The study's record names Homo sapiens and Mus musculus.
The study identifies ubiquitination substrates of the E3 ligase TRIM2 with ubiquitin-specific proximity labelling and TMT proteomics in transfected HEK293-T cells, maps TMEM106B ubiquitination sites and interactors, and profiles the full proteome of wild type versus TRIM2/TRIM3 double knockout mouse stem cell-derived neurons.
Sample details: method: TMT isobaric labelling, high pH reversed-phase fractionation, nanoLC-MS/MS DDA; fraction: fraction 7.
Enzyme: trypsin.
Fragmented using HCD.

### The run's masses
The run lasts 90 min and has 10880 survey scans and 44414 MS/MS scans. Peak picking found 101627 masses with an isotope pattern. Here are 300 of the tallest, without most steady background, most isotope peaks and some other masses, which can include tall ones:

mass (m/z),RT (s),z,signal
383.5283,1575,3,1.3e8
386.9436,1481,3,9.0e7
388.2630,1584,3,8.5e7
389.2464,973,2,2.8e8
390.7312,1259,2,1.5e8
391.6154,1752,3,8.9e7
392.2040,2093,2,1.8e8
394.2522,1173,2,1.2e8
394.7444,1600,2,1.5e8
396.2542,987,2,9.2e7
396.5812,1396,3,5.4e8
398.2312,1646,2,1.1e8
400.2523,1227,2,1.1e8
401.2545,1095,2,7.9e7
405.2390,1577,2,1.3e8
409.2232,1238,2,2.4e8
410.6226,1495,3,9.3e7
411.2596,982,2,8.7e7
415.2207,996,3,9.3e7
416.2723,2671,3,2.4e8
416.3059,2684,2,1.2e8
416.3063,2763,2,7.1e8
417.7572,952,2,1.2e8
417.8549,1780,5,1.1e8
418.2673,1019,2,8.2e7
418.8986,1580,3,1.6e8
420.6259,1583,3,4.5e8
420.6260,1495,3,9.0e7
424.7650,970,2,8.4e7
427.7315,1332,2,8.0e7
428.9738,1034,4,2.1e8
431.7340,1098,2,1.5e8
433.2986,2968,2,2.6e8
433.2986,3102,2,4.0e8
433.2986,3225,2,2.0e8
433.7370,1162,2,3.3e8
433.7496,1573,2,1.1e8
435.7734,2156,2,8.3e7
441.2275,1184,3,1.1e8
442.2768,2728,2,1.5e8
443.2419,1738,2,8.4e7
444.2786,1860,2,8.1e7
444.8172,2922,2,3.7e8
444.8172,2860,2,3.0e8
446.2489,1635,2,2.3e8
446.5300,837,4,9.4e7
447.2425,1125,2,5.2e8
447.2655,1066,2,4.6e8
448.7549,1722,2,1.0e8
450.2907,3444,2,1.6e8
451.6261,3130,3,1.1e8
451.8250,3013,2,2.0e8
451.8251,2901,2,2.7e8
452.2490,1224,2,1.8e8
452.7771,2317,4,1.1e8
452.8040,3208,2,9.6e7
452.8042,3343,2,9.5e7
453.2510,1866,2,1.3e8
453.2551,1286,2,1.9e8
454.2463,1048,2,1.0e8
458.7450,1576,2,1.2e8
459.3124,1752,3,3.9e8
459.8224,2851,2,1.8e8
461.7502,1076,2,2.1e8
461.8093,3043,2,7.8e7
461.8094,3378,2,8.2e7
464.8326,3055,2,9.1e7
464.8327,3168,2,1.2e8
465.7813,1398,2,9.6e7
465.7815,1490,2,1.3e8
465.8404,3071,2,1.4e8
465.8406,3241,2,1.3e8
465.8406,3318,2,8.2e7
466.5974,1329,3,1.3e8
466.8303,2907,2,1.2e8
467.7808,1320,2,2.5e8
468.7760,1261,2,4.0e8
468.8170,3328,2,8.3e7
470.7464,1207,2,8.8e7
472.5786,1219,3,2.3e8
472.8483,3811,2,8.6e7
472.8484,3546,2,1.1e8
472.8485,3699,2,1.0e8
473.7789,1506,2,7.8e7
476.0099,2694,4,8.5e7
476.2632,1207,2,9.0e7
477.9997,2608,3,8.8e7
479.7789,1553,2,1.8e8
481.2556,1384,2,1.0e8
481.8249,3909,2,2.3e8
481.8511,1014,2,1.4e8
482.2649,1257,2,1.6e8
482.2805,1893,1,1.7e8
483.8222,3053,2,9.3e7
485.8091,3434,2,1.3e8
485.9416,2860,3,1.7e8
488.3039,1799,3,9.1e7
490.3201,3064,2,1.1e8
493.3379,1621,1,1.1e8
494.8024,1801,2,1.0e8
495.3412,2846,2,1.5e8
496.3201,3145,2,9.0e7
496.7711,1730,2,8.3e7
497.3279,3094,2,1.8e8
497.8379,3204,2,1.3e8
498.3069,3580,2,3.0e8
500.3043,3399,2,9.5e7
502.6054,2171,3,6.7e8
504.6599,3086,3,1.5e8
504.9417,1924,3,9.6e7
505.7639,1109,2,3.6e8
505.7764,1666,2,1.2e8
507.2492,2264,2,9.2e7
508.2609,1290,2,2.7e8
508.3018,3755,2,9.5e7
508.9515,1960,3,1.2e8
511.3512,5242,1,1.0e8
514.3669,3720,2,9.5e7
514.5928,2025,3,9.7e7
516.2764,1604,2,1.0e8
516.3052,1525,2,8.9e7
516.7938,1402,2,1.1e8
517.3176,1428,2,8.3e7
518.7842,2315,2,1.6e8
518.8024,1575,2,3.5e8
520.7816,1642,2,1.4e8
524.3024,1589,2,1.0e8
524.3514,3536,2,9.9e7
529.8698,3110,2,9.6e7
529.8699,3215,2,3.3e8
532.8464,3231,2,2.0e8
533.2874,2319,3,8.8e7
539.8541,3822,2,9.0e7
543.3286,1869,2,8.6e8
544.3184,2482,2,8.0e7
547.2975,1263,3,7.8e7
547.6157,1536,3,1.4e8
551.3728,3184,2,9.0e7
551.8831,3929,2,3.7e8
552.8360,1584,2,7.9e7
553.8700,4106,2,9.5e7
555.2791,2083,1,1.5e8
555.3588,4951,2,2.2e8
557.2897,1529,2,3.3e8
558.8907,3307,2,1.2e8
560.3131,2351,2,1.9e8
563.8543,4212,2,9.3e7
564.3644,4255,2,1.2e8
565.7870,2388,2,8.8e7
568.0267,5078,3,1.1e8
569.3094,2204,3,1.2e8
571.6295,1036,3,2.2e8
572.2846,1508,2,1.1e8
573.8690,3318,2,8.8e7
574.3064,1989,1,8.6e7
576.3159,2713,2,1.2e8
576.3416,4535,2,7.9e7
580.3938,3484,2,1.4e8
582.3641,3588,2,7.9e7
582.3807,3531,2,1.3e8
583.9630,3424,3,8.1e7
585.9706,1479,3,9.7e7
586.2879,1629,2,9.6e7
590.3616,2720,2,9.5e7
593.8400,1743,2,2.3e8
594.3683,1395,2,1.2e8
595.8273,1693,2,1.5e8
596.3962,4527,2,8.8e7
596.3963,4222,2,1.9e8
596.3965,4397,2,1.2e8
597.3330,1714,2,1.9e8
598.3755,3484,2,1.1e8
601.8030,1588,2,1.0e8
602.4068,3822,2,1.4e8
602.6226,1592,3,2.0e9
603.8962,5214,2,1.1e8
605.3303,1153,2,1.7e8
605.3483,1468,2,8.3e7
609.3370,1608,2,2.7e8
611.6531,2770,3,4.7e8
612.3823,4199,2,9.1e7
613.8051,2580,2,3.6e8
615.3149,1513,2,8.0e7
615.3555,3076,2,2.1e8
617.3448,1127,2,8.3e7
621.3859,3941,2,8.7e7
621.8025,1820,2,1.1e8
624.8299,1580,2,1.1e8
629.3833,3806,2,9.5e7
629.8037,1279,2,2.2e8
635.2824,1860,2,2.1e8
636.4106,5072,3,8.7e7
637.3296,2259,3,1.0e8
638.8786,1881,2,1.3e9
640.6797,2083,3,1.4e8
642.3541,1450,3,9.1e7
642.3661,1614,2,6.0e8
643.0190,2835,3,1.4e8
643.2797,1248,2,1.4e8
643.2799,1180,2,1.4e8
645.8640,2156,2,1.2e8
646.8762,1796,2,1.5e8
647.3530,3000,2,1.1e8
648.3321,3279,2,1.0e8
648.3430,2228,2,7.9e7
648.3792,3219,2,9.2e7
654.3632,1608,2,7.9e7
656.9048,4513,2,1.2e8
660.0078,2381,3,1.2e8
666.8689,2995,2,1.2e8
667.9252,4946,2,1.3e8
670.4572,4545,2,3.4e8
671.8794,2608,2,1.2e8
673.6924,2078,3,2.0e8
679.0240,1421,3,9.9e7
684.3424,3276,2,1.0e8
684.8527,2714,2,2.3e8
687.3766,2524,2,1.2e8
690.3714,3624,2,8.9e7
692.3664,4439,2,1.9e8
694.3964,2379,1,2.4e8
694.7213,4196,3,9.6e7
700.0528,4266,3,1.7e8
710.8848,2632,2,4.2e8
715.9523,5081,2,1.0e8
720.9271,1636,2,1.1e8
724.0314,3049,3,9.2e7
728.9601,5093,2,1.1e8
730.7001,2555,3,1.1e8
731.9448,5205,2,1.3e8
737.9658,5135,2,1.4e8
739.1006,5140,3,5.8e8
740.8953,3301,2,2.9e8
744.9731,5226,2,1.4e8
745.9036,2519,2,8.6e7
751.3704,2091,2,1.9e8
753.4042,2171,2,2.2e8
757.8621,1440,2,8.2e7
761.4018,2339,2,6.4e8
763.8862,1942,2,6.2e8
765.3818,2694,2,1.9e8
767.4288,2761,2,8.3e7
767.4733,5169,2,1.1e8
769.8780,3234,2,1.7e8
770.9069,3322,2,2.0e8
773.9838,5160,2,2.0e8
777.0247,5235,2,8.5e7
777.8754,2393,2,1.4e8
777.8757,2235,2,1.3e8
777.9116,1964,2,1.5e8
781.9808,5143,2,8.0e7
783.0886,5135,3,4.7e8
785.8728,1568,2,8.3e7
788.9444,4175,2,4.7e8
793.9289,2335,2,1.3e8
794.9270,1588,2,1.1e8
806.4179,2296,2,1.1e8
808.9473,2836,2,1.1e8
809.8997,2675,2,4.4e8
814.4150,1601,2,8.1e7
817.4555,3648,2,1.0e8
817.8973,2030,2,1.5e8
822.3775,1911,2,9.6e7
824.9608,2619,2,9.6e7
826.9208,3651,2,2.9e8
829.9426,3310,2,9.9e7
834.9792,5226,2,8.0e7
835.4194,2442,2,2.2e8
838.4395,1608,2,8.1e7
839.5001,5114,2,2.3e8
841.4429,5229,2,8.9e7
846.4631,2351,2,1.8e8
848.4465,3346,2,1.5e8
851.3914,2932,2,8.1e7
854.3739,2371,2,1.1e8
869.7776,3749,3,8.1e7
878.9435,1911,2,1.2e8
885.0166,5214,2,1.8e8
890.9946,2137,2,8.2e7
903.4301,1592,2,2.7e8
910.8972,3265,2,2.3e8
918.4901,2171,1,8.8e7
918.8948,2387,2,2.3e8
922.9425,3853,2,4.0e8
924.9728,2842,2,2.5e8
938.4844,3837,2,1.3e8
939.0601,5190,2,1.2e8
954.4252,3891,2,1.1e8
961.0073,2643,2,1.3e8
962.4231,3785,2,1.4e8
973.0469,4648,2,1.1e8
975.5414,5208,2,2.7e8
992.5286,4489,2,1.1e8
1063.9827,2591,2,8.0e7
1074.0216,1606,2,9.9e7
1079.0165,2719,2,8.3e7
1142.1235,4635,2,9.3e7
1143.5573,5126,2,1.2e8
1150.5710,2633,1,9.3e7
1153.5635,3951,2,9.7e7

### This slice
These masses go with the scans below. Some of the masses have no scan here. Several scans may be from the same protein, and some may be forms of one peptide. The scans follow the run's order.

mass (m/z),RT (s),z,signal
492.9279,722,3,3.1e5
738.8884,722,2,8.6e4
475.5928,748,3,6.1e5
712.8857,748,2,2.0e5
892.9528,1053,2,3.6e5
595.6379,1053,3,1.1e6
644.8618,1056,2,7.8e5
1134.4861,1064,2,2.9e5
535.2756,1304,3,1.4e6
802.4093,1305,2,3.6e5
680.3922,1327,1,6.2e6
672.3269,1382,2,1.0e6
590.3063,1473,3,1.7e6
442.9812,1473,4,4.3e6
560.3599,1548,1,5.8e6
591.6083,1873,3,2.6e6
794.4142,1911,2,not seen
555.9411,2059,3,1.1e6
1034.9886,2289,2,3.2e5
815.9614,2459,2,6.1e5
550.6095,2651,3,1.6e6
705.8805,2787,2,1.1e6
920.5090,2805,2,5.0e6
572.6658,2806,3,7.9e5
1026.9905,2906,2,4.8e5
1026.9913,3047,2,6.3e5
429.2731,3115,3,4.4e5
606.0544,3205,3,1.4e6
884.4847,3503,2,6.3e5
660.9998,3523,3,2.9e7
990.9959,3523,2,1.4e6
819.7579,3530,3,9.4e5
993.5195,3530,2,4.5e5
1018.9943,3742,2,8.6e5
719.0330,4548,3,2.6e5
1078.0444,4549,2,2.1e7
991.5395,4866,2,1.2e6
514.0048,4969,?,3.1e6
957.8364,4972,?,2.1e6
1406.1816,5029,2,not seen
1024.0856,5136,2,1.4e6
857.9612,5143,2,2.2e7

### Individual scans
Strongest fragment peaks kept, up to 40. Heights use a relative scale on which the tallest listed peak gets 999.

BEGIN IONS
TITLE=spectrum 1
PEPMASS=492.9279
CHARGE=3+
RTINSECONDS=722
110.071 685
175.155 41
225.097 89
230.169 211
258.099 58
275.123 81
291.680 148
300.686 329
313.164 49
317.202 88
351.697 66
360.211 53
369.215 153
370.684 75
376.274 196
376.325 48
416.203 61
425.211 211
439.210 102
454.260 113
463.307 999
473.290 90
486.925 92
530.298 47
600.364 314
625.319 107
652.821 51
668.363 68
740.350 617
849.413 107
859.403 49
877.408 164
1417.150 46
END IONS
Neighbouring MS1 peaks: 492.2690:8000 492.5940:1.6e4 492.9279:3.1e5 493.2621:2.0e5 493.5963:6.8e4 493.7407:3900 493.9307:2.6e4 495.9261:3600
Peak annotations: y1 (376.274); y2 (463.307); y3 (600.364); y3 2+ (300.686); y4 2+ (369.215); b1 (317.202); b2 (454.260); b4 (625.319); b4 2+ (313.164); b5 (740.350); b6 (877.408); b6 2+ (439.210); y3-H2O 2+ (291.680); y4-H2O 2+ (360.211); b6-H2O (859.403); a6 (849.413); precursor-H2O 3+ (486.925); int. HS (225.097); int. HH (275.123); imm(H) (110.071); tag ion (230.169)
Peptide candidates:
#1 (+229.16)-SHGNDHHSK(+229.16)	99%
Protein: AF4/FMR2 family member 4 (Aff4, Q9ESC8)

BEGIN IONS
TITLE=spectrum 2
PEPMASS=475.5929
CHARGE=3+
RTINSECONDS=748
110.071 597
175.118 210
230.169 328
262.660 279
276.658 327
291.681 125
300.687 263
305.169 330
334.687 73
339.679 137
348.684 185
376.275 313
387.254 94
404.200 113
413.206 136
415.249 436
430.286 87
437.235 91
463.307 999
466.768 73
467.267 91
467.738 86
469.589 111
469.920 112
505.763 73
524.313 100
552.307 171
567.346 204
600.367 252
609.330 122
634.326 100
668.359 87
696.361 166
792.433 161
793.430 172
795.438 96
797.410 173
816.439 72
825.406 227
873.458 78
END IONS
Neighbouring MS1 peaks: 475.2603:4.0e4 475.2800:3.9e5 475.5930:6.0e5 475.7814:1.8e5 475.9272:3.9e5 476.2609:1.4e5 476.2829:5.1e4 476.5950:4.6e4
Peak annotations: y1 (376.275); y2 (463.307); y3 (600.367); y3 2+ (300.687); y5 (816.439); y6 (873.458); y6 2+ (437.235); y7 2+ (505.763); b2 (415.249); b3 (552.307); b3 2+ (276.658); b4 (609.330); b4 2+ (305.169); b5 (696.361); b5 2+ (348.684); b6 (825.406); b6 2+ (413.206); y3-H2O 2+ (291.681); b5-H2O 2+ (339.679); b6-H2O 2+ (404.200); a2 (387.254); a3 (524.313); a6 (797.410); precursor-H2O 3+ (469.589); precursor-NH3 3+ (469.920); imm(H) (110.071); tag ion (230.169)
Peptide candidates:
#1 (+229.16)-GQHGSEHSK(+229.16)	99%
Protein: AF4/FMR2 family member 4 (Aff4, Q9ESC8)

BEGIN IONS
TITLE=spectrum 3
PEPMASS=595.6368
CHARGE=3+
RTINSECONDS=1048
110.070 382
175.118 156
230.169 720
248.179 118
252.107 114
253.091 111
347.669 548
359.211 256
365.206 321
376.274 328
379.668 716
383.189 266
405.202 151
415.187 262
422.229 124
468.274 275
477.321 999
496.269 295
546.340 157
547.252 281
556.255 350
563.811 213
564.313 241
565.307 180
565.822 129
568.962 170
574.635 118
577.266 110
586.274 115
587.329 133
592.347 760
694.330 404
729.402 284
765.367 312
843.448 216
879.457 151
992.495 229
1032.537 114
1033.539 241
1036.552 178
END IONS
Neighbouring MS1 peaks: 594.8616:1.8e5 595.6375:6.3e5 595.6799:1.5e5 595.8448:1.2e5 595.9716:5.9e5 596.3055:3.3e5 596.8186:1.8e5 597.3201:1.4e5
Peak annotations: y1 (376.274); y2 (477.321); y3 (592.347); y4 (729.402); y4 2+ (365.206); y5 (843.448); y5 2+ (422.229); b1 (359.211); b2 (496.269); b4 2+ (379.668); b5 2+ (415.187); b4-CH4SO (694.330); b5-CH4SO (765.367); b7-CH4SO (992.495); a2 (468.274); int. NH (252.107); int. HD (253.091); imm(H) (110.070); tag ion (230.169)
Peptide candidates:
#1 (+229.16)-EHM(+15.99)DAINHDTK(+229.16)	99%
Protein: Structural maintenance of chromosomes protein 3 (Smc3, Q9CW03)

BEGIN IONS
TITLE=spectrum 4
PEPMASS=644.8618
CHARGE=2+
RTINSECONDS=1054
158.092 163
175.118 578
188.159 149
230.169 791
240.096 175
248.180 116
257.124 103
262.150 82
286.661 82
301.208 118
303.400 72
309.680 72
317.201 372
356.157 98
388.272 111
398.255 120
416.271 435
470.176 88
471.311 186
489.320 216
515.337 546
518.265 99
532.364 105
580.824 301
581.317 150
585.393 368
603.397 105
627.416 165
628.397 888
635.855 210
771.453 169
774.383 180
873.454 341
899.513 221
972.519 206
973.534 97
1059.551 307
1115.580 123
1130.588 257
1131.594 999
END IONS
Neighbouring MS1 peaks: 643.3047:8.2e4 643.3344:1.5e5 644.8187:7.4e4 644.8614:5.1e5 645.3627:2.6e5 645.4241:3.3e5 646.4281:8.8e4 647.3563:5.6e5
Peak annotations: y1 (175.118); y2 (262.150); y4 (518.265); y6 (774.383); y7 (873.454); y8 (972.519); b1 (317.201); b2 (416.271); b3 (515.337); b5 (771.453); b6 (899.513); y1-NH3 (158.092); b2-H2O (398.255); a2 (388.272); precursor-H2O 2+ (635.855); tag ion (230.169)
Peptide candidates:
#1 (+229.16)-SVVQQQQSR	99%
Protein: E3 ubiquitin-protein ligase NRDP1 (Rnf41, Q8BH75)

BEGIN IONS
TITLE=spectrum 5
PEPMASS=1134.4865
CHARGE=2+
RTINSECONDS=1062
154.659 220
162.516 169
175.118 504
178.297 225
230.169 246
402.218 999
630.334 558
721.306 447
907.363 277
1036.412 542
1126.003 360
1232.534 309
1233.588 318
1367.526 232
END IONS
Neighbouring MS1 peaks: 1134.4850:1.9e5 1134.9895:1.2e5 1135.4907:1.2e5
Peak annotations: y1 (175.118); y7 (721.306); y9 (907.363); y10 (1036.412); b2 (402.218); b4 (630.334); b10 (1232.534); tag ion (230.169)
Peptide candidates:
#1 (+229.16)-GDVEGSQSQDEGEGSGESER	90%
Protein: Structural maintenance of chromosomes protein 3 (Smc3, Q9CW03)

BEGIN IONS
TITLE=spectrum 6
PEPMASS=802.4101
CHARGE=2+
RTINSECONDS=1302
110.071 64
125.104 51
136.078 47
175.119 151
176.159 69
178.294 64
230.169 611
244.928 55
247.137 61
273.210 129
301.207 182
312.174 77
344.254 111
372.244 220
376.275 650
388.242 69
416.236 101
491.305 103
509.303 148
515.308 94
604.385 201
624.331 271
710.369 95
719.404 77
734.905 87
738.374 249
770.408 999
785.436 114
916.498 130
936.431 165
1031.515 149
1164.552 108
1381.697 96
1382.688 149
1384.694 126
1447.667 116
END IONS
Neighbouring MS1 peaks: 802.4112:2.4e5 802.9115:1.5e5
Peak annotations: y1 (376.275); y2 (491.305); y3 (604.385); y4 (719.404); b1 (301.207); b2 (372.244); b3 (509.303); b4 (624.331); b5 (738.374); y6-CH4SO (916.498); y7-CH4SO (1031.515); b7-CH4SO (936.431); b9-CH4SO (1164.552); a1 (273.210); a2 (344.254); precursor-CH4SO 2+ (770.408); imm(H) (110.071); tag ion (230.169)
Peptide candidates:
#1 (+229.16)-AAHDNM(+15.99)DIDK(+229.16)	99%
Protein: Charged multivesicular body protein 4b (Chmp4b, Q9D8B3) (or a close relative)

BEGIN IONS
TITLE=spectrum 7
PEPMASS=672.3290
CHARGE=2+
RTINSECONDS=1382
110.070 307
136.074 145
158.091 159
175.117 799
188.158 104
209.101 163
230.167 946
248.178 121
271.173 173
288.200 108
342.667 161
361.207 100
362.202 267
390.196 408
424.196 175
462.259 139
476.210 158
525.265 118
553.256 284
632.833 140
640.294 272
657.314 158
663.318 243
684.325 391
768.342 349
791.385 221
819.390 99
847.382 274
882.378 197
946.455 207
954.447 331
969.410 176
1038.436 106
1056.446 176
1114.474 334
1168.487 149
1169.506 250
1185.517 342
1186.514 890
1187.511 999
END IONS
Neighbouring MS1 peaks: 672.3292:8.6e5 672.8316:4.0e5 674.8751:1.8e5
Peak annotations: y1 (175.117); y2 (288.200); y4 (462.259); y7 (791.385); y8 (954.447); b1 (390.196); b2 (553.256); b3 (640.294); b4 (768.342); b5 (882.378); b6 (969.410); b7 (1056.446); y1-NH3 (158.091); y2-NH3 (271.173); b7-H2O (1038.436); a1 (362.202); a2 (525.265); precursor-H2O 2+ (663.318); imm(Y) (136.074); tag ion (230.167)
Peptide candidates:
#1 (+229.16)-C(+57.02)YSQNSSLR	99%
Protein: Zinc finger protein 768 (Znf768, Q8R0T2)

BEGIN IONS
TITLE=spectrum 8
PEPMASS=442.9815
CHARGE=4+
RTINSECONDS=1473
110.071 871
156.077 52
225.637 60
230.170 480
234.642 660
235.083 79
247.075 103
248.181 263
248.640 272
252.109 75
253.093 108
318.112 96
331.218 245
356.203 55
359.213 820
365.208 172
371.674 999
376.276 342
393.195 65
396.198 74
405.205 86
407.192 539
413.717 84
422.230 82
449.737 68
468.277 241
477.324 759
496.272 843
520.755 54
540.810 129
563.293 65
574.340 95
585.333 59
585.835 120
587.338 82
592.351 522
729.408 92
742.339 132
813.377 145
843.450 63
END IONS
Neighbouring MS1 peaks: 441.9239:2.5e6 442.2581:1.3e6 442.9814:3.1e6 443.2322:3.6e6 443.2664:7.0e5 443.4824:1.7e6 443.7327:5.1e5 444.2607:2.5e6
Compared with scan 3, the neutral mass is about 15.99 Da lighter. Shared peaks include that scan's b2, y1, y2, y3, y4, y4 2+, y5 and y5 2+. Moved by the same mass, divided by the ion's charge: scan 3's b4 2+ to 371.674, b5 2+ to 407.192.
Peak annotations: y1 (376.276); y2 (477.324); y3 (592.351); y4 (729.408); y4 2+ (365.208); y5 (843.450); y5 2+ (422.230); b1 (359.213); b2 (496.272); b2 2+ (248.640); b4 (742.339); b4 2+ (371.674); b5 (813.377); b5 2+ (407.192); b7 2+ (520.755); b8 3+ (393.195); y3-H2O (574.340); y4-H2O 2+ (356.203); y5-NH3 2+ (413.717); y8-NH3 2+ (563.293); a1 (331.218); a2 (468.277); int. MD (247.075); int. NH (252.109); int. HD (253.093); int. MDA (318.112); imm(H) (110.071); tag ion (230.170)
Peptide candidates:
#1 (+229.16)-EHMDAINHDTK(+229.16)	99%
Protein: Structural maintenance of chromosomes protein 3 (Smc3, Q9CW03)

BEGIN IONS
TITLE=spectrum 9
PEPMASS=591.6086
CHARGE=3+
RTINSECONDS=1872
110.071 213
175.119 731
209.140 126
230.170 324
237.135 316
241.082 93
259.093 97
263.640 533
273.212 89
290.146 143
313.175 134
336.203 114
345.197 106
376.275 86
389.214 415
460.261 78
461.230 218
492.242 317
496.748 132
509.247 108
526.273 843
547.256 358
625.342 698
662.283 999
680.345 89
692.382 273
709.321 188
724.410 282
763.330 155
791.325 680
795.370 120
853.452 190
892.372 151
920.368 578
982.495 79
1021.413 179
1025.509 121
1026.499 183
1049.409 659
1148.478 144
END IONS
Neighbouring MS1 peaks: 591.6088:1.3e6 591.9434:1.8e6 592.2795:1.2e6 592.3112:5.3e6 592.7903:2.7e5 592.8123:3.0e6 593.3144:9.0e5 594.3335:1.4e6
Peak annotations: y1 (175.119); y2 (290.146); y3 (389.214); y4 (526.273); y4 2+ (263.640); y5 (625.342); y5 2+ (313.175); y6 (724.410); y7 (853.452); y8 (982.495); b1 (345.197); b3 (547.256); b4 (662.283); b5 (791.325); b6 (920.368); b7 (1049.409); b8 (1148.478); y4-NH3 (509.247); a5 (763.330); a6 (892.372); a7 (1021.413); int. VH-CO (209.140); int. VH (237.135); int. EE-H2O (241.082); int. EE (259.093); int. VVH (336.203); imm(H) (110.071); tag ion (230.170)
Peptide candidates:
#1 (+229.16)-DSDDEEEVVHVDR	99%
Protein: Syntaxin-1B (Stx1b, P61264)

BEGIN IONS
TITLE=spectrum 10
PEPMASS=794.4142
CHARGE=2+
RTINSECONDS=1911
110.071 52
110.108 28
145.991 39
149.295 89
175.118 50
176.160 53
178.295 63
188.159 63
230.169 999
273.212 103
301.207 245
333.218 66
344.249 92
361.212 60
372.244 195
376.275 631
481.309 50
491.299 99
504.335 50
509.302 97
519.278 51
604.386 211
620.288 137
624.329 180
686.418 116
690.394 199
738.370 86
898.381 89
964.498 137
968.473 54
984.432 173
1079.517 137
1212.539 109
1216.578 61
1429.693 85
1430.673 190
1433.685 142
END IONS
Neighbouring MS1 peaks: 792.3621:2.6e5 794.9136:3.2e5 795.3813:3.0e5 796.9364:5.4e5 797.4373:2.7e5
Compared with scan 6, this peptide measures about 15.99 Da lighter. Recurring here: scan 6's b1, b2, b3, b4, b5, y1, y2 and y3.
Peak annotations: y1 (376.275); y2 (491.299); y3 (604.386); y6 (964.498); y7 (1079.517); y8 (1216.578); b1 (301.207); b2 (372.244); b3 (509.302); b4 (624.329); b5 (738.370); b7 (984.432); b9 (1212.539); a1 (273.212); a2 (344.249); a3 (481.309); imm(H) (110.071); tag ion (230.169)
Peptide candidates:
#1 (+229.16)-AAHDNMDIDK(+229.16)	99%
Protein: Charged multivesicular body protein 4b (Chmp4b, Q9D8B3) (or a close relative)

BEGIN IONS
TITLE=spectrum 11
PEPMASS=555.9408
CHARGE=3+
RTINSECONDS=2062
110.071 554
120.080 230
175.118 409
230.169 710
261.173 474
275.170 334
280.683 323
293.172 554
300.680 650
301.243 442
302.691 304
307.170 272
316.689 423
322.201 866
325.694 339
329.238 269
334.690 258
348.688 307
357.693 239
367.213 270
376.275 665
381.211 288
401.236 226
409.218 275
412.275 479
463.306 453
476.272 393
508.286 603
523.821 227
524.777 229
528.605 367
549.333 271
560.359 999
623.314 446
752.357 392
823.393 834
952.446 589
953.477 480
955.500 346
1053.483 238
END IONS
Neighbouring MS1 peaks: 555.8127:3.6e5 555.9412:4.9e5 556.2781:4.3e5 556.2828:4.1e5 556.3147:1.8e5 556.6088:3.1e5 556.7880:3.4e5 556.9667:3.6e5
Peak annotations: y1 (175.118); y3 (409.218); y4 (508.286); y5 (623.314); y6 (752.357); y7 (823.393); y9 (1053.483); b1 (329.238); b2 (476.272); b3 2+ (307.170); b4 2+ (357.693); b2-CH4SO (412.275); b3-CH4SO (549.333); b4-H2O 2+ (348.688); a1 (301.243); imm(H) (110.071); imm(F) (120.080); tag ion (230.169)
Peptide candidates:
#1 (+229.16)-VM(+15.99)HTEAEDVSFR	99%
Protein: Neurexin-3 (Nrxn3, Q6P9K9)

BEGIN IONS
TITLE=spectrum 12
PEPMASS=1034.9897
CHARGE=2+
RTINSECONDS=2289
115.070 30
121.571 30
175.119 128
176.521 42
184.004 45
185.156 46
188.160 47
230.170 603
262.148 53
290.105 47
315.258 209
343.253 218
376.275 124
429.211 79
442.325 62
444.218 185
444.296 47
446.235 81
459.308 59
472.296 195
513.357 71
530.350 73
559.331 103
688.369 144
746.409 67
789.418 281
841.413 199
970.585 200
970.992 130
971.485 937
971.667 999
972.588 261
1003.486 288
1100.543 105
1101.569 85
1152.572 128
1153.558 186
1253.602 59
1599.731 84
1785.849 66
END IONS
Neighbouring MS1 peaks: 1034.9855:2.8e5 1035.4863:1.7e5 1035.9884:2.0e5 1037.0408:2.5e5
Peak annotations: y1 (175.119); y2 (262.148); y4 (446.235); b1 (343.253); b2 (472.296); b3 (559.331); b4 (688.369); b5 (789.418); y4-NH3 (429.211); a1 (315.258); tag ion (230.170)
Peptide candidates:
#1 (+229.16)-IESETPVDM(+15.99)AASM(+15.99)PSSR	99%
Protein: AF4/FMR2 family member 4 (Aff4, Q9ESC8)

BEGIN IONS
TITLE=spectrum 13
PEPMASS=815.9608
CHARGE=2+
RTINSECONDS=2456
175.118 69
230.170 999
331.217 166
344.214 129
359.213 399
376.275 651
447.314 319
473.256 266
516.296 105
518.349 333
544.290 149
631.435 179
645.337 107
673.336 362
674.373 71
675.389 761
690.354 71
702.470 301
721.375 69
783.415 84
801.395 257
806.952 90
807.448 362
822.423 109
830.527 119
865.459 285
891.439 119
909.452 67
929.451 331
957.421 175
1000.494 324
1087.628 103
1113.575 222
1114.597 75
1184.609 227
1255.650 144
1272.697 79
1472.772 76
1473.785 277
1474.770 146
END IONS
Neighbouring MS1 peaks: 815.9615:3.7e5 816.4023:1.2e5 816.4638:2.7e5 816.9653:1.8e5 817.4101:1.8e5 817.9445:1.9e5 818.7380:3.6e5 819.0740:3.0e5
Peak annotations: y1 (376.275); y2 (447.314); y3 (518.349); y4 (631.435); y5 (702.470); y6 (830.527); y8 (1087.628); y10 (1272.697); b1 (359.213); b2 (473.256); b3 (544.290); b4 (673.336); b5 (801.395); b6 (929.451); b7 (1000.494); b8 (1113.575); b9 (1184.609); b10 (1255.650); a1 (331.217); a3 (516.296); a4 (645.337); precursor-H2O 2+ (806.952); precursor-NH3 2+ (807.448); tag ion (230.170)
Peptide candidates:
#1 (+229.16)-ENAEQQALAAK(+229.16)	99%
Protein: Structural maintenance of chromosomes protein 3 (Smc3, Q9CW03)

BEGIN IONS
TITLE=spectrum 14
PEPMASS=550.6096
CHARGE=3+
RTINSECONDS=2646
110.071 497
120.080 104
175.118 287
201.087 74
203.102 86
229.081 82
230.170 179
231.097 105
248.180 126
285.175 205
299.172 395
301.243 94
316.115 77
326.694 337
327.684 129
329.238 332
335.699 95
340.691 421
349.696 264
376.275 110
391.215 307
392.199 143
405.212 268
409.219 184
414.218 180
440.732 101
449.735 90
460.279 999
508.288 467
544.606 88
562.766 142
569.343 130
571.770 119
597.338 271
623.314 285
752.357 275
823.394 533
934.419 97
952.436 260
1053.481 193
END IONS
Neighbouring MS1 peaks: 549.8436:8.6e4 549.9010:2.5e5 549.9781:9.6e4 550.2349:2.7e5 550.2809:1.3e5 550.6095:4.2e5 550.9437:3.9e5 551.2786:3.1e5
Relative to scan 11, this peptide measures about 15.99 Da lighter. The peaks in common include scan 11's b1, y1, y3, y4, y5, y6, y7 and y9. Moved by the same mass, divided by the ion's charge: scan 11's b2 to 460.279, b3 2+ to 299.172, b4 2+ to 349.696.
Peak annotations: y1 (175.118); y3 (409.219); y4 (508.288); y5 (623.314); y6 (752.357); y7 (823.394); y8 (952.436); y9 (1053.481); b1 (329.238); b2 (460.279); b3 (597.338); b3 2+ (299.172); b4 2+ (349.696); b5 2+ (414.218); b6 2+ (449.735); b8 2+ (571.770); y8-H2O (934.419); b4-H2O 2+ (340.691); b5-H2O 2+ (405.212); b6-H2O 2+ (440.732); b8-H2O 2+ (562.766); a1 (301.243); a3 (569.343); precursor-H2O 3+ (544.606); int. EA (201.087); int. TE-CO (203.102); int. TE (231.097); int. AED (316.115); imm(H) (110.071); imm(F) (120.080); tag ion (230.170)
Peptide candidates:
#1 (+229.16)-VMHTEAEDVSFR	99%
Protein: Neurexin-3 (Nrxn3, Q6P9K9)

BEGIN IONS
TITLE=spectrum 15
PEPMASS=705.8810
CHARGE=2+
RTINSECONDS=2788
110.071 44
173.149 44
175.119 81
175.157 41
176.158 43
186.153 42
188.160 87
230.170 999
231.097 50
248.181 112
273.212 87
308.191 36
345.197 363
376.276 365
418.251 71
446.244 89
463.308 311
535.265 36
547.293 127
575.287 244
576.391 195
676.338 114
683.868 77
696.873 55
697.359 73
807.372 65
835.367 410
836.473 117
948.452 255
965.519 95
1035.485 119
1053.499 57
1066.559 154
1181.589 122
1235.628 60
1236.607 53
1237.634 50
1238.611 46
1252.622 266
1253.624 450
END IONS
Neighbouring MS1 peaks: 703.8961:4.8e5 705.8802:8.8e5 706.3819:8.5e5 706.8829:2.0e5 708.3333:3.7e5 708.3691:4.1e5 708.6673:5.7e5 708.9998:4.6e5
Peak annotations: y1 (376.276); y2 (463.308); y3 (576.391); y5 (836.473); y6 (965.519); y7 (1066.559); b1 (345.197); b2 (446.244); b3 (575.287); b5 (835.367); b6 (948.452); b7 (1035.485); a2 (418.251); a3 (547.293); a5 (807.372); precursor-H2O 2+ (696.873); int. TE (231.097); tag ion (230.170)
Peptide candidates:
#1 (+229.16)-DTEEMLSK(+229.16)	99%
Protein: Charged multivesicular body protein 4b (Chmp4b, Q9D8B3)

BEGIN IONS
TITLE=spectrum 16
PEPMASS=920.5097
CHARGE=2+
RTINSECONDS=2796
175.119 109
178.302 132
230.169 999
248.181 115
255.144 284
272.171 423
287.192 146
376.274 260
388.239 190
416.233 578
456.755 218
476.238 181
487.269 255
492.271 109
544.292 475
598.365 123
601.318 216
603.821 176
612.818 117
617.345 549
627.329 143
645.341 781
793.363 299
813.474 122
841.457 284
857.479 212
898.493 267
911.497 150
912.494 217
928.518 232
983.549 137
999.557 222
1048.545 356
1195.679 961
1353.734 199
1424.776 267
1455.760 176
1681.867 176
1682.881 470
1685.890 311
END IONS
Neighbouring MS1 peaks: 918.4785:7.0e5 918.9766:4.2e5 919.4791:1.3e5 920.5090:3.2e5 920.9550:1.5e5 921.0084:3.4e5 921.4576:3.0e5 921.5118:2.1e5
Peak annotations: y1 (175.119); y2 (272.171); y6 (598.365); y9 (857.479); y10 (928.518); y11 (999.557); y13 (1195.679); y15 (1353.734); y16 (1424.776); b1 (287.192); b2 (416.233); b3 (487.269); b4 (544.292); b5 (645.341); b7 (841.457); b8 (912.494); b15 (1455.760); y2-NH3 (255.144); b5-H2O (627.329); a2 (388.239); a5 (617.345); precursor-H2O 2+ (911.497); tag ion (230.169)
Peptide candidates:
#1 (+229.16)-GEAGTPVAAGTTAAAIPR	99%
Protein: Numb-like protein (Numbl, O08919)

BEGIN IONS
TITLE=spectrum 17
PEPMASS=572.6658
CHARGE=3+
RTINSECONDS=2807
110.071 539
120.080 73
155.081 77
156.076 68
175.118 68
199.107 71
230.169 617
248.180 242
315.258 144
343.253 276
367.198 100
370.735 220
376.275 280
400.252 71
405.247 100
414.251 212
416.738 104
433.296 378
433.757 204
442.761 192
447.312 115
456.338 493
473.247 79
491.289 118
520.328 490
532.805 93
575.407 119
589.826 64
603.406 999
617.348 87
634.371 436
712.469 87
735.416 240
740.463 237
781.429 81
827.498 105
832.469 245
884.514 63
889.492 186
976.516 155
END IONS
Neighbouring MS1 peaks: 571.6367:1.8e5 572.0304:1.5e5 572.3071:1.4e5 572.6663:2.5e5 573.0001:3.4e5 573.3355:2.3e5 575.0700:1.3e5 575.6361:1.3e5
Peak annotations: y1 (376.275); y2 (433.296); y3 (520.328); y4 (634.371); y5 (735.416); y6 (832.469); y6 2+ (416.738); y7 (889.492); y8 (976.516); b1 (343.253); b2 (456.338); b3 (603.406); b4 (740.463); b4 2+ (370.735); b5 (827.498); b5 2+ (414.251); b6 (884.514); b6 2+ (442.761); b7 2+ (491.289); y4-NH3 (617.348); b5-H2O 2+ (405.247); b6-H2O 2+ (433.757); b8-H2O 2+ (532.805); b9-H2O 2+ (589.826); a1 (315.258); a3 (575.407); a4 (712.469); int. GP (155.081); int. PT (199.107); imm(H) (110.071); imm(F) (120.080); tag ion (230.169)
Peptide candidates:
#1 (+229.16)-IIFHSGPTNSGK(+229.16)	99%
Protein: ATP-dependent RNA helicase SUPV3L1, mitochondrial (Supv3l1, Q80YD1)

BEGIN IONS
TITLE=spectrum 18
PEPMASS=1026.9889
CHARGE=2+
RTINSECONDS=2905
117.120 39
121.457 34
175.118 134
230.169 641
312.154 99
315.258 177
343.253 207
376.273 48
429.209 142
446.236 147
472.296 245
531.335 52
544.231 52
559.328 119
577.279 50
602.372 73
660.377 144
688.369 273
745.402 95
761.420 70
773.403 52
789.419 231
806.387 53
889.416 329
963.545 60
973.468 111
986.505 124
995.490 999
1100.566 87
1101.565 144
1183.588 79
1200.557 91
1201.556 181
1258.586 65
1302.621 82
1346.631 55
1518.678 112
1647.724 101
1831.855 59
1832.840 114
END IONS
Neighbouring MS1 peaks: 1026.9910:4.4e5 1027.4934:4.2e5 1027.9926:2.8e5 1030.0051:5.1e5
Compared with scan 12, the neutral mass is about 16.00 Da lighter. Recurring here: scan 12's b1, b2, b3, b4, b5, y1 and y4.
Peak annotations: y1 (175.118); y4 (446.236); y5 (577.279); y8 (806.387); b1 (343.253); b2 (472.296); b3 (559.328); b4 (688.369); b5 (789.419); b8 (1100.566); y4-NH3 (429.209); y9-CH4SO (889.416); a1 (315.258); a3 (531.335); a4 (660.377); a5 (761.420); int. PVD (312.154); tag ion (230.169)
Peptide candidates:
#1 (+229.16)-IESETPVDM(+15.99)AASMPSSR	98%
Protein: AF4/FMR2 family member 4 (Aff4, Q9ESC8)

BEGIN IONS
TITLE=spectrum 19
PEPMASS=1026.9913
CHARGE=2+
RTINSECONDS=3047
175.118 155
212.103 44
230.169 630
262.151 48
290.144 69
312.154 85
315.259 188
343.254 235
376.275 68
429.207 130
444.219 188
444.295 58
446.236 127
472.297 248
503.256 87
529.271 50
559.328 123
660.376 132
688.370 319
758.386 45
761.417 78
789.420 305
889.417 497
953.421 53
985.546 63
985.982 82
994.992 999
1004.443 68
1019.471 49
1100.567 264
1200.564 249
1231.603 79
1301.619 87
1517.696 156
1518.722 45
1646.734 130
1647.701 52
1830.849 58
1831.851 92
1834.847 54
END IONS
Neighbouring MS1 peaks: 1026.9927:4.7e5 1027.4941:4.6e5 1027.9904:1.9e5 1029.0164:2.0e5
Same precursor as scan 18, but 2 min later. A modification may sit on another residue here, which would move the fragments between the two sites. Recurring here: that scan's b1, b2, b3, b4, b5, b8, y1 and y4.
Peak annotations: y1 (175.118); y2 (262.151); y4 (446.236); y9 (953.421); b1 (343.254); b2 (472.297); b3 (559.328); b4 (688.370); b5 (789.420); b7 (985.546); b8 (1100.567); b9 (1231.603); y4-NH3 (429.207); y5-CH4SO (529.271); y9-CH4SO (889.417); y10-CH4SO (1004.443); y12-CH4SO (1200.564); y13-CH4SO (1301.619); y15-CH4SO (1517.696); y16-CH4SO (1646.734); a1 (315.259); a4 (660.376); precursor-CH4SO 2+ (994.992); int. PVD (312.154); tag ion (230.169)
Peptide candidates:
#1 (+229.16)-IESETPVDMAASM(+15.99)PSSR	85%
#2 (+229.16)-IESETPVDM(+15.99)AASMPSSR	15%
Too few site-determining ions to place the modification firmly.
Protein: AF4/FMR2 family member 4 (Aff4, Q9ESC8)

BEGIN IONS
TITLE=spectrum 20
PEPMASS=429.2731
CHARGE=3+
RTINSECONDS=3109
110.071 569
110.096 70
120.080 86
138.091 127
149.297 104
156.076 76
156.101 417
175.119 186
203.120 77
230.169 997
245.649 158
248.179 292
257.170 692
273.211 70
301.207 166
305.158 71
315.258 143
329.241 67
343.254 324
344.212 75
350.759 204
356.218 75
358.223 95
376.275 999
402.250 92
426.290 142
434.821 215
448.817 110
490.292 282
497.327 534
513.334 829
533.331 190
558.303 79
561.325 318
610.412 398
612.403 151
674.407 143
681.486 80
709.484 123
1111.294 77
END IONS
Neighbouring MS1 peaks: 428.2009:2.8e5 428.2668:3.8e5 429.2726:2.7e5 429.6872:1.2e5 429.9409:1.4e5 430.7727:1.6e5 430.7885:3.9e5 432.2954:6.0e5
Peak annotations: y1 (376.275); y2 (513.334); y2 2+ (257.170); y3 (612.403); b1 (343.254); b2 (490.292); b3 (561.325); b4 (674.407); b2-CH4SO (426.290); b3-CH4SO (497.327); b4-CH4SO (610.412); a1 (315.258); a3 (533.331); imm(H) (110.071); tag ion (230.169)
Peptide candidates:
#1 (+229.16)-LM(+15.99)ALVHK(+229.16)	99%
Protein: Xaa-Pro aminopeptidase 3 (Xpnpep3, B7ZMP1)

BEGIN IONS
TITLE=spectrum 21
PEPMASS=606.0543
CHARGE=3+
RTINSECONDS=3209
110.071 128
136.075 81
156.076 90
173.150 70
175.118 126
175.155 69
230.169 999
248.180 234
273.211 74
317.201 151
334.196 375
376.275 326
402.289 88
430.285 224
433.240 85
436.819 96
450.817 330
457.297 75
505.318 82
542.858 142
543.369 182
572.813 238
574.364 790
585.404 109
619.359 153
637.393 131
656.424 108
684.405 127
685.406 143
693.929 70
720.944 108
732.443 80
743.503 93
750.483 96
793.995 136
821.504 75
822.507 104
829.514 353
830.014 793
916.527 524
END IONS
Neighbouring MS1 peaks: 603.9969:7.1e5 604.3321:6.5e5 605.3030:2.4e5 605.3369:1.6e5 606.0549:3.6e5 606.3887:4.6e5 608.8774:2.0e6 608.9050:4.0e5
Peak annotations: y1 (376.275); y2 (505.318); y3 (619.359); y4 (732.443); y6 (916.527); y7 2+ (637.393); y9 2+ (750.483); b1 (317.201); b2 (430.285); b3 (543.369); b4 2+ (450.817); b6 2+ (542.858); b8 2+ (656.424); b9 2+ (720.944); a2 (402.289); tag ion (230.169)
Peptide candidates:
#1 (+229.16)-SLIK(+229.16)PSINEK(+229.16)	99%
Protein: ATP-dependent RNA helicase SUPV3L1, mitochondrial (Supv3l1, Q80YD1)

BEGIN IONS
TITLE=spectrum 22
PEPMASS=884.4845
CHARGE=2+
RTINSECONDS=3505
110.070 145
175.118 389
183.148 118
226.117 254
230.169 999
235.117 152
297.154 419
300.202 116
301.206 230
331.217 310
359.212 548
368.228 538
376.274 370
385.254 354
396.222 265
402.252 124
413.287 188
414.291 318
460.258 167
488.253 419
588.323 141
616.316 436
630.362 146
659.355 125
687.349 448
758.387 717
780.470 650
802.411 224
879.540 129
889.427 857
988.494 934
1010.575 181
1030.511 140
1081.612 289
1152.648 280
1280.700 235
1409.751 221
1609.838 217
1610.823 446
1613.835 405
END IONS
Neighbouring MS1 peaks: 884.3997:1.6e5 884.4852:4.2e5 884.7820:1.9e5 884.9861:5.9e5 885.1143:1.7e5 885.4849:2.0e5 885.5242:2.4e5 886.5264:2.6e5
Peak annotations: y1 (175.118); y3 (385.254); y7 (780.470); y8 (879.540); y9 (1010.575); y10 (1081.612); y11 (1152.648); y12 (1280.700); y13 (1409.751); b1 (359.212); b2 (488.253); b3 (616.316); b4 (687.349); b5 (758.387); b6 (889.427); b7 (988.494); y3-NH3 (368.228); a1 (331.217); a2 (460.258); a3 (588.323); a4 (659.355); int. PQ (226.117); int. PQA (297.154); int. VPQA (396.222); tag ion (230.169)
Peptide candidates:
#1 (+229.16)-EEQAAMVPQAVPLR	99%
Protein: Palmitoyltransferase ZDHHC12 (Zdhhc12, Q8VC90)

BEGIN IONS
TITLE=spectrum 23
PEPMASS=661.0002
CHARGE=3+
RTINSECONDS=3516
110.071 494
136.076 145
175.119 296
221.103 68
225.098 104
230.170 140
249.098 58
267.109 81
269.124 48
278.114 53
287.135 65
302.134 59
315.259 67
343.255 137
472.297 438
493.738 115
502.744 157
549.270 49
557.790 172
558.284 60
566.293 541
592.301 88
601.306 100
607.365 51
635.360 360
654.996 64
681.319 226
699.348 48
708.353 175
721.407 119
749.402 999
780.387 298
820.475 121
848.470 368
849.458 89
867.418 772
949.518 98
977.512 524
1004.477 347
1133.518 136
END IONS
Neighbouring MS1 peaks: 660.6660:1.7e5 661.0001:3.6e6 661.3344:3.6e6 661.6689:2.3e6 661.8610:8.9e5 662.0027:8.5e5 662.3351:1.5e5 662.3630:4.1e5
Peak annotations: y1 (175.119); y4 (566.293); y5 (681.319); y6 (780.387); y7 (867.418); y8 (1004.477); y8 2+ (502.744); y9 (1133.518); b1 (343.255); b2 (472.297); b3 (635.360); b4 (749.402); b5 (848.470); b6 (977.512); b7 2+ (557.790); b8 2+ (601.306); b10 2+ (708.353); y2-NH3 (287.135); y4-NH3 (549.270); y8-H2O 2+ (493.738); b8-H2O 2+ (592.301); b10-H2O 2+ (699.348); a1 (315.259); a3 (607.365); a4 (721.407); a5 (820.475); a6 (949.518); precursor-H2O 3+ (654.996); int. HS (225.098); int. EH-H2O (249.098); int. EH (267.109); int. YN (278.114); int. SVD (302.134); imm(H) (110.071); imm(Y) (136.076); tag ion (230.170)
Peptide candidates:
#1 (+229.16)-IEYNVEHSVDYVER	99%
Protein: Syntaxin-1B (Stx1b, P61264)

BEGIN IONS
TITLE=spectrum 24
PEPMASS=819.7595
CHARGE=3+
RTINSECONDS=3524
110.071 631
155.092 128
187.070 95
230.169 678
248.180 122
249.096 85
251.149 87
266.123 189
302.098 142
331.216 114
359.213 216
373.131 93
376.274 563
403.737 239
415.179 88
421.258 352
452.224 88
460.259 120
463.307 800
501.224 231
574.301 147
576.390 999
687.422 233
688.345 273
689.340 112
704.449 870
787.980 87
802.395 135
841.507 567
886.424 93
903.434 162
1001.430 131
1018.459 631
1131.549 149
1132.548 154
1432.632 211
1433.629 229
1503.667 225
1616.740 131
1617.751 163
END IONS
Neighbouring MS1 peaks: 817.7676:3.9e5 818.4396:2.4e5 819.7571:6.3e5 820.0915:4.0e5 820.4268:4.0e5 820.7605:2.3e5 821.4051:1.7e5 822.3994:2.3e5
Peak annotations: y1 (376.274); y2 (463.307); y3 (576.390); y4 (704.449); y5 (841.507); y5 2+ (421.258); b1 (359.213); b2 (460.259); b3 (574.301); b4 (688.345); b5 (802.395); b6 (903.434); b7 (1018.459); b8 (1131.549); b11 (1432.632); b12 (1503.667); b13 (1616.740); y4-NH3 (687.422); b7-NH3 (1001.430); a1 (331.216); int. GE (187.070); int. IH (251.149); int. HQ (266.123); int. GED (302.098); int. DLGE (415.179); imm(H) (110.071); tag ion (230.169); b8 isotope (1132.548); b11 isotope (1433.629); b13 isotope (1617.751)
Peptide candidates:
#1 (+229.16)-ETNNNTDLGEDAIHQLSK(+229.16)	99%
Protein: WD repeat-containing protein 75 (Wdr75, Q3U821)

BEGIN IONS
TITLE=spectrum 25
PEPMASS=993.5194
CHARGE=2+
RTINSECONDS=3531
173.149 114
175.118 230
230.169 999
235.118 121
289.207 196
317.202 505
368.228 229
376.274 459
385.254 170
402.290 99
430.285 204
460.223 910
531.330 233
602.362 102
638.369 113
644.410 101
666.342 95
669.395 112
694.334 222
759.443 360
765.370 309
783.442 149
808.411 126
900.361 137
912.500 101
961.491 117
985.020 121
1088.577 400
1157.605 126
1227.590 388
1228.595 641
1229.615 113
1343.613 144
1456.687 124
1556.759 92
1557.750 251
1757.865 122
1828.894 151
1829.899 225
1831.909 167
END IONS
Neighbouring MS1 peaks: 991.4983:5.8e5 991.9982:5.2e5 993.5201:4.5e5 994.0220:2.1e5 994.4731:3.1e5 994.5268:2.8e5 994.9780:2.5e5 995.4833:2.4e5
Peak annotations: y1 (175.118); y3 (385.254); y6 (669.395); y7 (783.442); y8 (912.500); y11 (1227.590); y14 (1556.759); b1 (317.202); b2 (430.285); b3 (531.330); b4 (644.410); b5 (759.443); y3-NH3 (368.228); a1 (289.207); a2 (402.290); tag ion (230.169)
Peptide candidates:
#1 (+229.16)-SLTLDGEEENGQVPLR	99%
Protein: Eukaryotic translation initiation factor 2D (Eif2d, Q61211)

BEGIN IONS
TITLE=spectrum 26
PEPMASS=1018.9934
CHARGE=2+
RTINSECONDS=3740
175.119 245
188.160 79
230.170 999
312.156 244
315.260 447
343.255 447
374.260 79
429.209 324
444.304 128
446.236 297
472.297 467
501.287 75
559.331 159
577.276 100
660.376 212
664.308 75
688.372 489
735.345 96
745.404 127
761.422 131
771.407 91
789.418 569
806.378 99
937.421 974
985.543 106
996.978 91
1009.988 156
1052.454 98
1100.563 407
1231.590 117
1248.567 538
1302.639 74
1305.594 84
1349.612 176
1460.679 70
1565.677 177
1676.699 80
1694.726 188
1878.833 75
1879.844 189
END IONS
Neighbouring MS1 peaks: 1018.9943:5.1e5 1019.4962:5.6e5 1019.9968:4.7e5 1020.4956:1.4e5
Against scan 18, this peptide measures about 15.99 Da lighter. Shared peaks include that scan's b3, b4, b5, b8, y1, y4, y5 and y8.
Peak annotations: y1 (175.119); y4 (446.236); y5 (577.276); y6 (664.308); y7 (735.345); y8 (806.378); y9 (937.421); y10 (1052.454); y12 (1248.567); y13 (1349.612); y15 (1565.677); y16 (1694.726); b1 (343.255); b2 (472.297); b3 (559.331); b4 (688.372); b5 (789.418); b7 (985.543); b8 (1100.563); b9 (1231.590); b10 (1302.639); y4-NH3 (429.209); y16-H2O (1676.699); b5-H2O (771.407); a1 (315.260); a2 (444.304); a4 (660.376); a5 (761.422); precursor-H2O 2+ (1009.988); int. PVD (312.156); tag ion (230.170)
Peptide candidates:
#1 (+229.16)-IESETPVDMAASMPSSR	99%
Protein: AF4/FMR2 family member 4 (Aff4, Q9ESC8)

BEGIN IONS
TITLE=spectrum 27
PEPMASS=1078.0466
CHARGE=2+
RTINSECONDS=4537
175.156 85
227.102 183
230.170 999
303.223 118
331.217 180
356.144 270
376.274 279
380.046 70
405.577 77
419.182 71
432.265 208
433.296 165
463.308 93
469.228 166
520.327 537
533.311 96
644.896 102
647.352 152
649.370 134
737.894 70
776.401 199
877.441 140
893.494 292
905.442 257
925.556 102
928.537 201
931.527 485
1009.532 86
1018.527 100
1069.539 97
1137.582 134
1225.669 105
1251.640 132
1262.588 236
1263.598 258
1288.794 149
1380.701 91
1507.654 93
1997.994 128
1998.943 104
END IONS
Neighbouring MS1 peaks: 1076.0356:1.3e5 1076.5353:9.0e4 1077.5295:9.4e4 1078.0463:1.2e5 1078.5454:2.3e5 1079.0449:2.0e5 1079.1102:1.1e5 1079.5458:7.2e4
Peak annotations: y1 (376.274); y2 (433.296); y3 (520.327); y4 (649.370); y6 (893.494); b1 (331.217); b2 (432.265); b3 (533.311); b4 (647.352); b5 (776.401); b6 (905.442); b7 (1018.527); b9 (1262.588); a1 (303.223); a6 (877.441); precursor-NH3 2+ (1069.539); tag ion (230.170); b9 isotope (1263.598)
Peptide candidates:
#1 (+229.16)-TTTNEELEDMLESGK(+229.16)	99%
Protein: Syntaxin-1B (Stx1b, P61264)

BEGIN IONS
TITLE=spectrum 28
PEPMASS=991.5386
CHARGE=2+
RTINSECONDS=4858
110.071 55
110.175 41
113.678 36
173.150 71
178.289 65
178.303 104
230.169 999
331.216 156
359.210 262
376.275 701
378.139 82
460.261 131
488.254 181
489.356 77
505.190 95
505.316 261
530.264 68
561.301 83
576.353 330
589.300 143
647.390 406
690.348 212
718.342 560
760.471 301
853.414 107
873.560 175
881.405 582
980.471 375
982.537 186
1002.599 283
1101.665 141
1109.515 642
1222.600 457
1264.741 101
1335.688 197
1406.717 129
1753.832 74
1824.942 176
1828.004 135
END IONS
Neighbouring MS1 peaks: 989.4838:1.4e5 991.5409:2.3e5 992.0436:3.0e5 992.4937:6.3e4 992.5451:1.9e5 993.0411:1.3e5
Peak annotations: y1 (376.275); y2 (505.316); y3 (576.353); y4 (647.390); y5 (760.471); y6 (873.560); y7 (1002.599); y8 (1101.665); y9 (1264.741); b1 (359.210); b2 (488.254); b3 (589.300); b4 (718.342); b5 (881.405); b6 (980.471); b7 (1109.515); b8 (1222.600); b9 (1335.688); b10 (1406.717); a1 (331.216); a2 (460.261); a3 (561.301); a4 (690.348); a5 (853.414); precursor-H2O 2+ (982.537); tag ion (230.169)
Peptide candidates:
#1 (+229.16)-EETEYVELLAAEK(+229.16)	99%
Protein: Transmembrane and coiled-coil domain-containing protein 3 (Tmco3, Q8BH01)

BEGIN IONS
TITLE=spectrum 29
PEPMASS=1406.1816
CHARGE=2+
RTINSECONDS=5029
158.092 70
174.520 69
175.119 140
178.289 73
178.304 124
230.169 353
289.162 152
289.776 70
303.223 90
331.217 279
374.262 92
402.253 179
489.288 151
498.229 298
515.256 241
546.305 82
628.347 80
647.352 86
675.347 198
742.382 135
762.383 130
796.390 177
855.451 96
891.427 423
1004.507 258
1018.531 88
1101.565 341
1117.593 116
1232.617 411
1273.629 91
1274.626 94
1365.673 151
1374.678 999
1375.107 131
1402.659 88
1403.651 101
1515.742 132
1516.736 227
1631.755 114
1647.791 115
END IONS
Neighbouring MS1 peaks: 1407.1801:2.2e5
Peak annotations: y1 (175.119); y2 (289.162); y4 (515.256); y5 (628.347); y7 (742.382); y9 (1018.531); b1 (331.217); b2 (402.253); b3 (489.288); b4 (546.305); b5 (675.347); b6 (762.383); b7 (891.427); b8 (1004.507); b9 (1117.593); b10 (1232.617); y1-NH3 (158.092); y4-NH3 (498.229); y10-CH4SO (1101.565); y13-CH4SO (1402.659); y14-CH4SO (1515.742); a1 (303.223); a2 (374.262); a5 (647.352); tag ion (230.169); y13-CH4SO isotope (1403.651); y14-CH4SO isotope (1516.736)
Peptide candidates:
#1 (+229.16)-TASGESEILDLEGDM(+15.99)YLGGLPENR	99%
Protein: Neurexin-3 (Nrxn3, Q6P9K9)

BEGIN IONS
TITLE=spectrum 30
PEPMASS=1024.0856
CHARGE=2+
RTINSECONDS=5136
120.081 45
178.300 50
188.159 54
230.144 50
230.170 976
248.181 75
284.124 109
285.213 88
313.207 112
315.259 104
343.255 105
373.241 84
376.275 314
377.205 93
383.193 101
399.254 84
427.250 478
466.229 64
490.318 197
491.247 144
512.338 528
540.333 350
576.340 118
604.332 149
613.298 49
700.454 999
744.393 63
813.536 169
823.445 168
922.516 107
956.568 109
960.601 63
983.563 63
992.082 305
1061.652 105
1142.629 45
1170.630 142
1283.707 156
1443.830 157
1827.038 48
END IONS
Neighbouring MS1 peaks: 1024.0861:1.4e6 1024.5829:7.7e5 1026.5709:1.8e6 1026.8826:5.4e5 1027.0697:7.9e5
Peak annotations: y1 (376.275); y2 (490.318); y4 (700.454); y5 (813.536); y6 (960.601); y7 (1061.652); y11 (1443.830); b1 (377.205); b2 (491.247); b3 (604.332); b2-CH4SO (427.250); b3-CH4SO (540.333); b6-CH4SO (823.445); b7-CH4SO (922.516); b9-CH4SO (1170.630); a3 (576.340); precursor-CH4SO 2+ (992.082); int. PGE (284.124); int. PGEV (383.193); imm(F) (120.081); tag ion (230.170)
Peptide candidates:
#1 (+229.16)-M(+15.99)NLPGEVTFLPLNK(+229.16)	99%
Protein: Structural maintenance of chromosomes protein 3 (Smc3, Q9CW03)

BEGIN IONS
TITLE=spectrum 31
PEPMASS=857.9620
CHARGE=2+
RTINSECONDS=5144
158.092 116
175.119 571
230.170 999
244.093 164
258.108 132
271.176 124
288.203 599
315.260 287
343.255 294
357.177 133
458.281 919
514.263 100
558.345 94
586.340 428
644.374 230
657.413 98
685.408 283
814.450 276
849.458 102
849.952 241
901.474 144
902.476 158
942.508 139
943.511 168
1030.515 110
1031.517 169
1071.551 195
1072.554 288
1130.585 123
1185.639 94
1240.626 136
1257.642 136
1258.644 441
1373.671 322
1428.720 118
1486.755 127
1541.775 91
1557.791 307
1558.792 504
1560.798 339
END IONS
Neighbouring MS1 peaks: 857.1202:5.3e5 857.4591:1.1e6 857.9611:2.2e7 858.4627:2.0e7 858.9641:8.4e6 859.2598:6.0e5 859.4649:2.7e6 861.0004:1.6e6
Peak annotations: y1 (175.119); y2 (288.203); y5 (644.374); y7 (901.474); y8 (1030.515); y10 (1257.642); b1 (343.255); b2 (458.281); b3 (586.340); b4 (685.408); b5 (814.450); b6 (942.508); b7 (1071.551); y1-NH3 (158.092); y2-NH3 (271.176); y4-NH3 (514.263); y10-NH3 (1240.626); a1 (315.260); a3 (558.345); a4 (657.413); int. DQ (244.093); int. EQ (258.108); int. QVE (357.177); tag ion (230.170); y7 isotope (902.476)
Peptide candidates:
#1 (+229.16)-LDQVEQELNELR	99%
Protein: Structural maintenance of chromosomes protein 3 (Smc3, Q9CW03)

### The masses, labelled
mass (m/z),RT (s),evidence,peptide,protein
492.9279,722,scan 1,(+229.16)-SHGNDHHSK(+229.16),Aff4
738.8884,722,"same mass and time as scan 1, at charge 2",(+229.16)-SHGNDHHSK(+229.16),Aff4
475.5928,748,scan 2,(+229.16)-GQHGSEHSK(+229.16),Aff4
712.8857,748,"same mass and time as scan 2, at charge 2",(+229.16)-GQHGSEHSK(+229.16),Aff4
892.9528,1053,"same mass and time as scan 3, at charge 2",(+229.16)-EHM(+15.99)DAINHDTK(+229.16),Smc3
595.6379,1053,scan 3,(+229.16)-EHM(+15.99)DAINHDTK(+229.16),Smc3
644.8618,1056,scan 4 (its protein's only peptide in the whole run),(+229.16)-SVVQQQQSR,Rnf41 (rests on one peptide)
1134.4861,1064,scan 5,(+229.16)-GDVEGSQSQDEGEGSGESER,Smc3
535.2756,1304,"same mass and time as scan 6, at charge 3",(+229.16)-AAHDNM(+15.99)DIDK(+229.16),Chmp4b (or a close relative)
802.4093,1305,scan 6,(+229.16)-AAHDNM(+15.99)DIDK(+229.16),Chmp4b (or a close relative)
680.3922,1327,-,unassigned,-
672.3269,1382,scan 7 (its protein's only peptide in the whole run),(+229.16)-C(+57.02)YSQNSSLR,Znf768 (rests on one peptide)
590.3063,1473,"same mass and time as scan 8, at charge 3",(+229.16)-EHMDAINHDTK(+229.16),Smc3
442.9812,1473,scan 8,(+229.16)-EHMDAINHDTK(+229.16),Smc3
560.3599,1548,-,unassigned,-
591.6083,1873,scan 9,(+229.16)-DSDDEEEVVHVDR,Stx1b
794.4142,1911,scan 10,(+229.16)-AAHDNMDIDK(+229.16),Chmp4b (or a close relative)
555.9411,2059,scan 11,(+229.16)-VM(+15.99)HTEAEDVSFR,Nrxn3
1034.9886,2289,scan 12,(+229.16)-IESETPVDM(+15.99)AASM(+15.99)PSSR,Aff4
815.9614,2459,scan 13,(+229.16)-ENAEQQALAAK(+229.16),Smc3
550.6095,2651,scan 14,(+229.16)-VMHTEAEDVSFR,Nrxn3
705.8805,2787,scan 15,(+229.16)-DTEEMLSK(+229.16),Chmp4b
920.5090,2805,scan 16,(+229.16)-GEAGTPVAAGTTAAAIPR,Numbl
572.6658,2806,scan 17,(+229.16)-IIFHSGPTNSGK(+229.16),Supv3l1
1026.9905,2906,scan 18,(+229.16)-IESETPVDM(+15.99)AASMPSSR,Aff4
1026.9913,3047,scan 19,(+229.16)-IESETPVDMAASM(+15.99)PSSR (site uncertain),Aff4
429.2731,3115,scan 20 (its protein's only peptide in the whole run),(+229.16)-LM(+15.99)ALVHK(+229.16),Xpnpep3 (rests on one peptide)
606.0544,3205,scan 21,(+229.16)-SLIK(+229.16)PSINEK(+229.16),Supv3l1
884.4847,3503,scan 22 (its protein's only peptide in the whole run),(+229.16)-EEQAAMVPQAVPLR,Zdhhc12 (rests on one peptide)
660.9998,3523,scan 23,(+229.16)-IEYNVEHSVDYVER,Stx1b
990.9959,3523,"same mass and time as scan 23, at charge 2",(+229.16)-IEYNVEHSVDYVER,Stx1b
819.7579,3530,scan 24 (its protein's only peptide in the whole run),(+229.16)-ETNNNTDLGEDAIHQLSK(+229.16),Wdr75 (rests on one peptide)
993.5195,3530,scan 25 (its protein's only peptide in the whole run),(+229.16)-SLTLDGEEENGQVPLR,Eif2d (rests on one peptide)
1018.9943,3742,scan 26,(+229.16)-IESETPVDMAASMPSSR,Aff4
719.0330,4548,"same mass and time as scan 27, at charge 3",(+229.16)-TTTNEELEDMLESGK(+229.16),Stx1b
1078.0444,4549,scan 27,(+229.16)-TTTNEELEDMLESGK(+229.16),Stx1b
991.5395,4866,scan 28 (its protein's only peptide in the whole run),(+229.16)-EETEYVELLAAEK(+229.16),Tmco3 (rests on one peptide)
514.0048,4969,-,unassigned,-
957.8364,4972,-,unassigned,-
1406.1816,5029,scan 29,(+229.16)-TASGESEILDLEGDM(+15.99)YLGGLPENR,Nrxn3
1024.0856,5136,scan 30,(+229.16)-M(+15.99)NLPGEVTFLPLNK(+229.16),Smc3
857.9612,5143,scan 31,(+229.16)-LDQVEQELNELR,Smc3

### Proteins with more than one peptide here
- Scans 1, 2, 12, 18, 19 and 26: 3 peptides of AF4/FMR2 family member 4 (Aff4, Q9ESC8). These scans cover residues 162-170, 192-200 and 579-595 of its 1160 residues.
- Scans 3, 5, 8, 13, 30 and 31: 5 peptides of Structural maintenance of chromosomes protein 3 (Smc3, Q9CW03). These scans cover residues 476-486, 579-592, 840-851, 910-920 and 1060-1079 of its 1217 residues.
- Scans 6, 10 and 15: 2 peptides of Charged multivesicular body protein 4b (Chmp4b, Q9D8B3). These scans cover residues 31-38 and 118-127 of its 224 residues. 1 of the peptides could also come from a close relative.
- Scans 9, 23 and 27: 3 peptides of Syntaxin-1B (Stx1b, P61264). These scans cover residues 13-25, 158-172 and 232-245 of its 288 residues.
- Scans 11, 14 and 29: 2 peptides of Neurexin-3 (Nrxn3, Q6P9K9). These scans cover residues 566-589 and 701-712 of its 1571 residues.
- Scans 17 and 21: 2 peptides of ATP-dependent RNA helicase SUPV3L1, mitochondrial (Supv3l1, Q80YD1). These scans cover residues 202-213 and 442-451 of its 779 residues.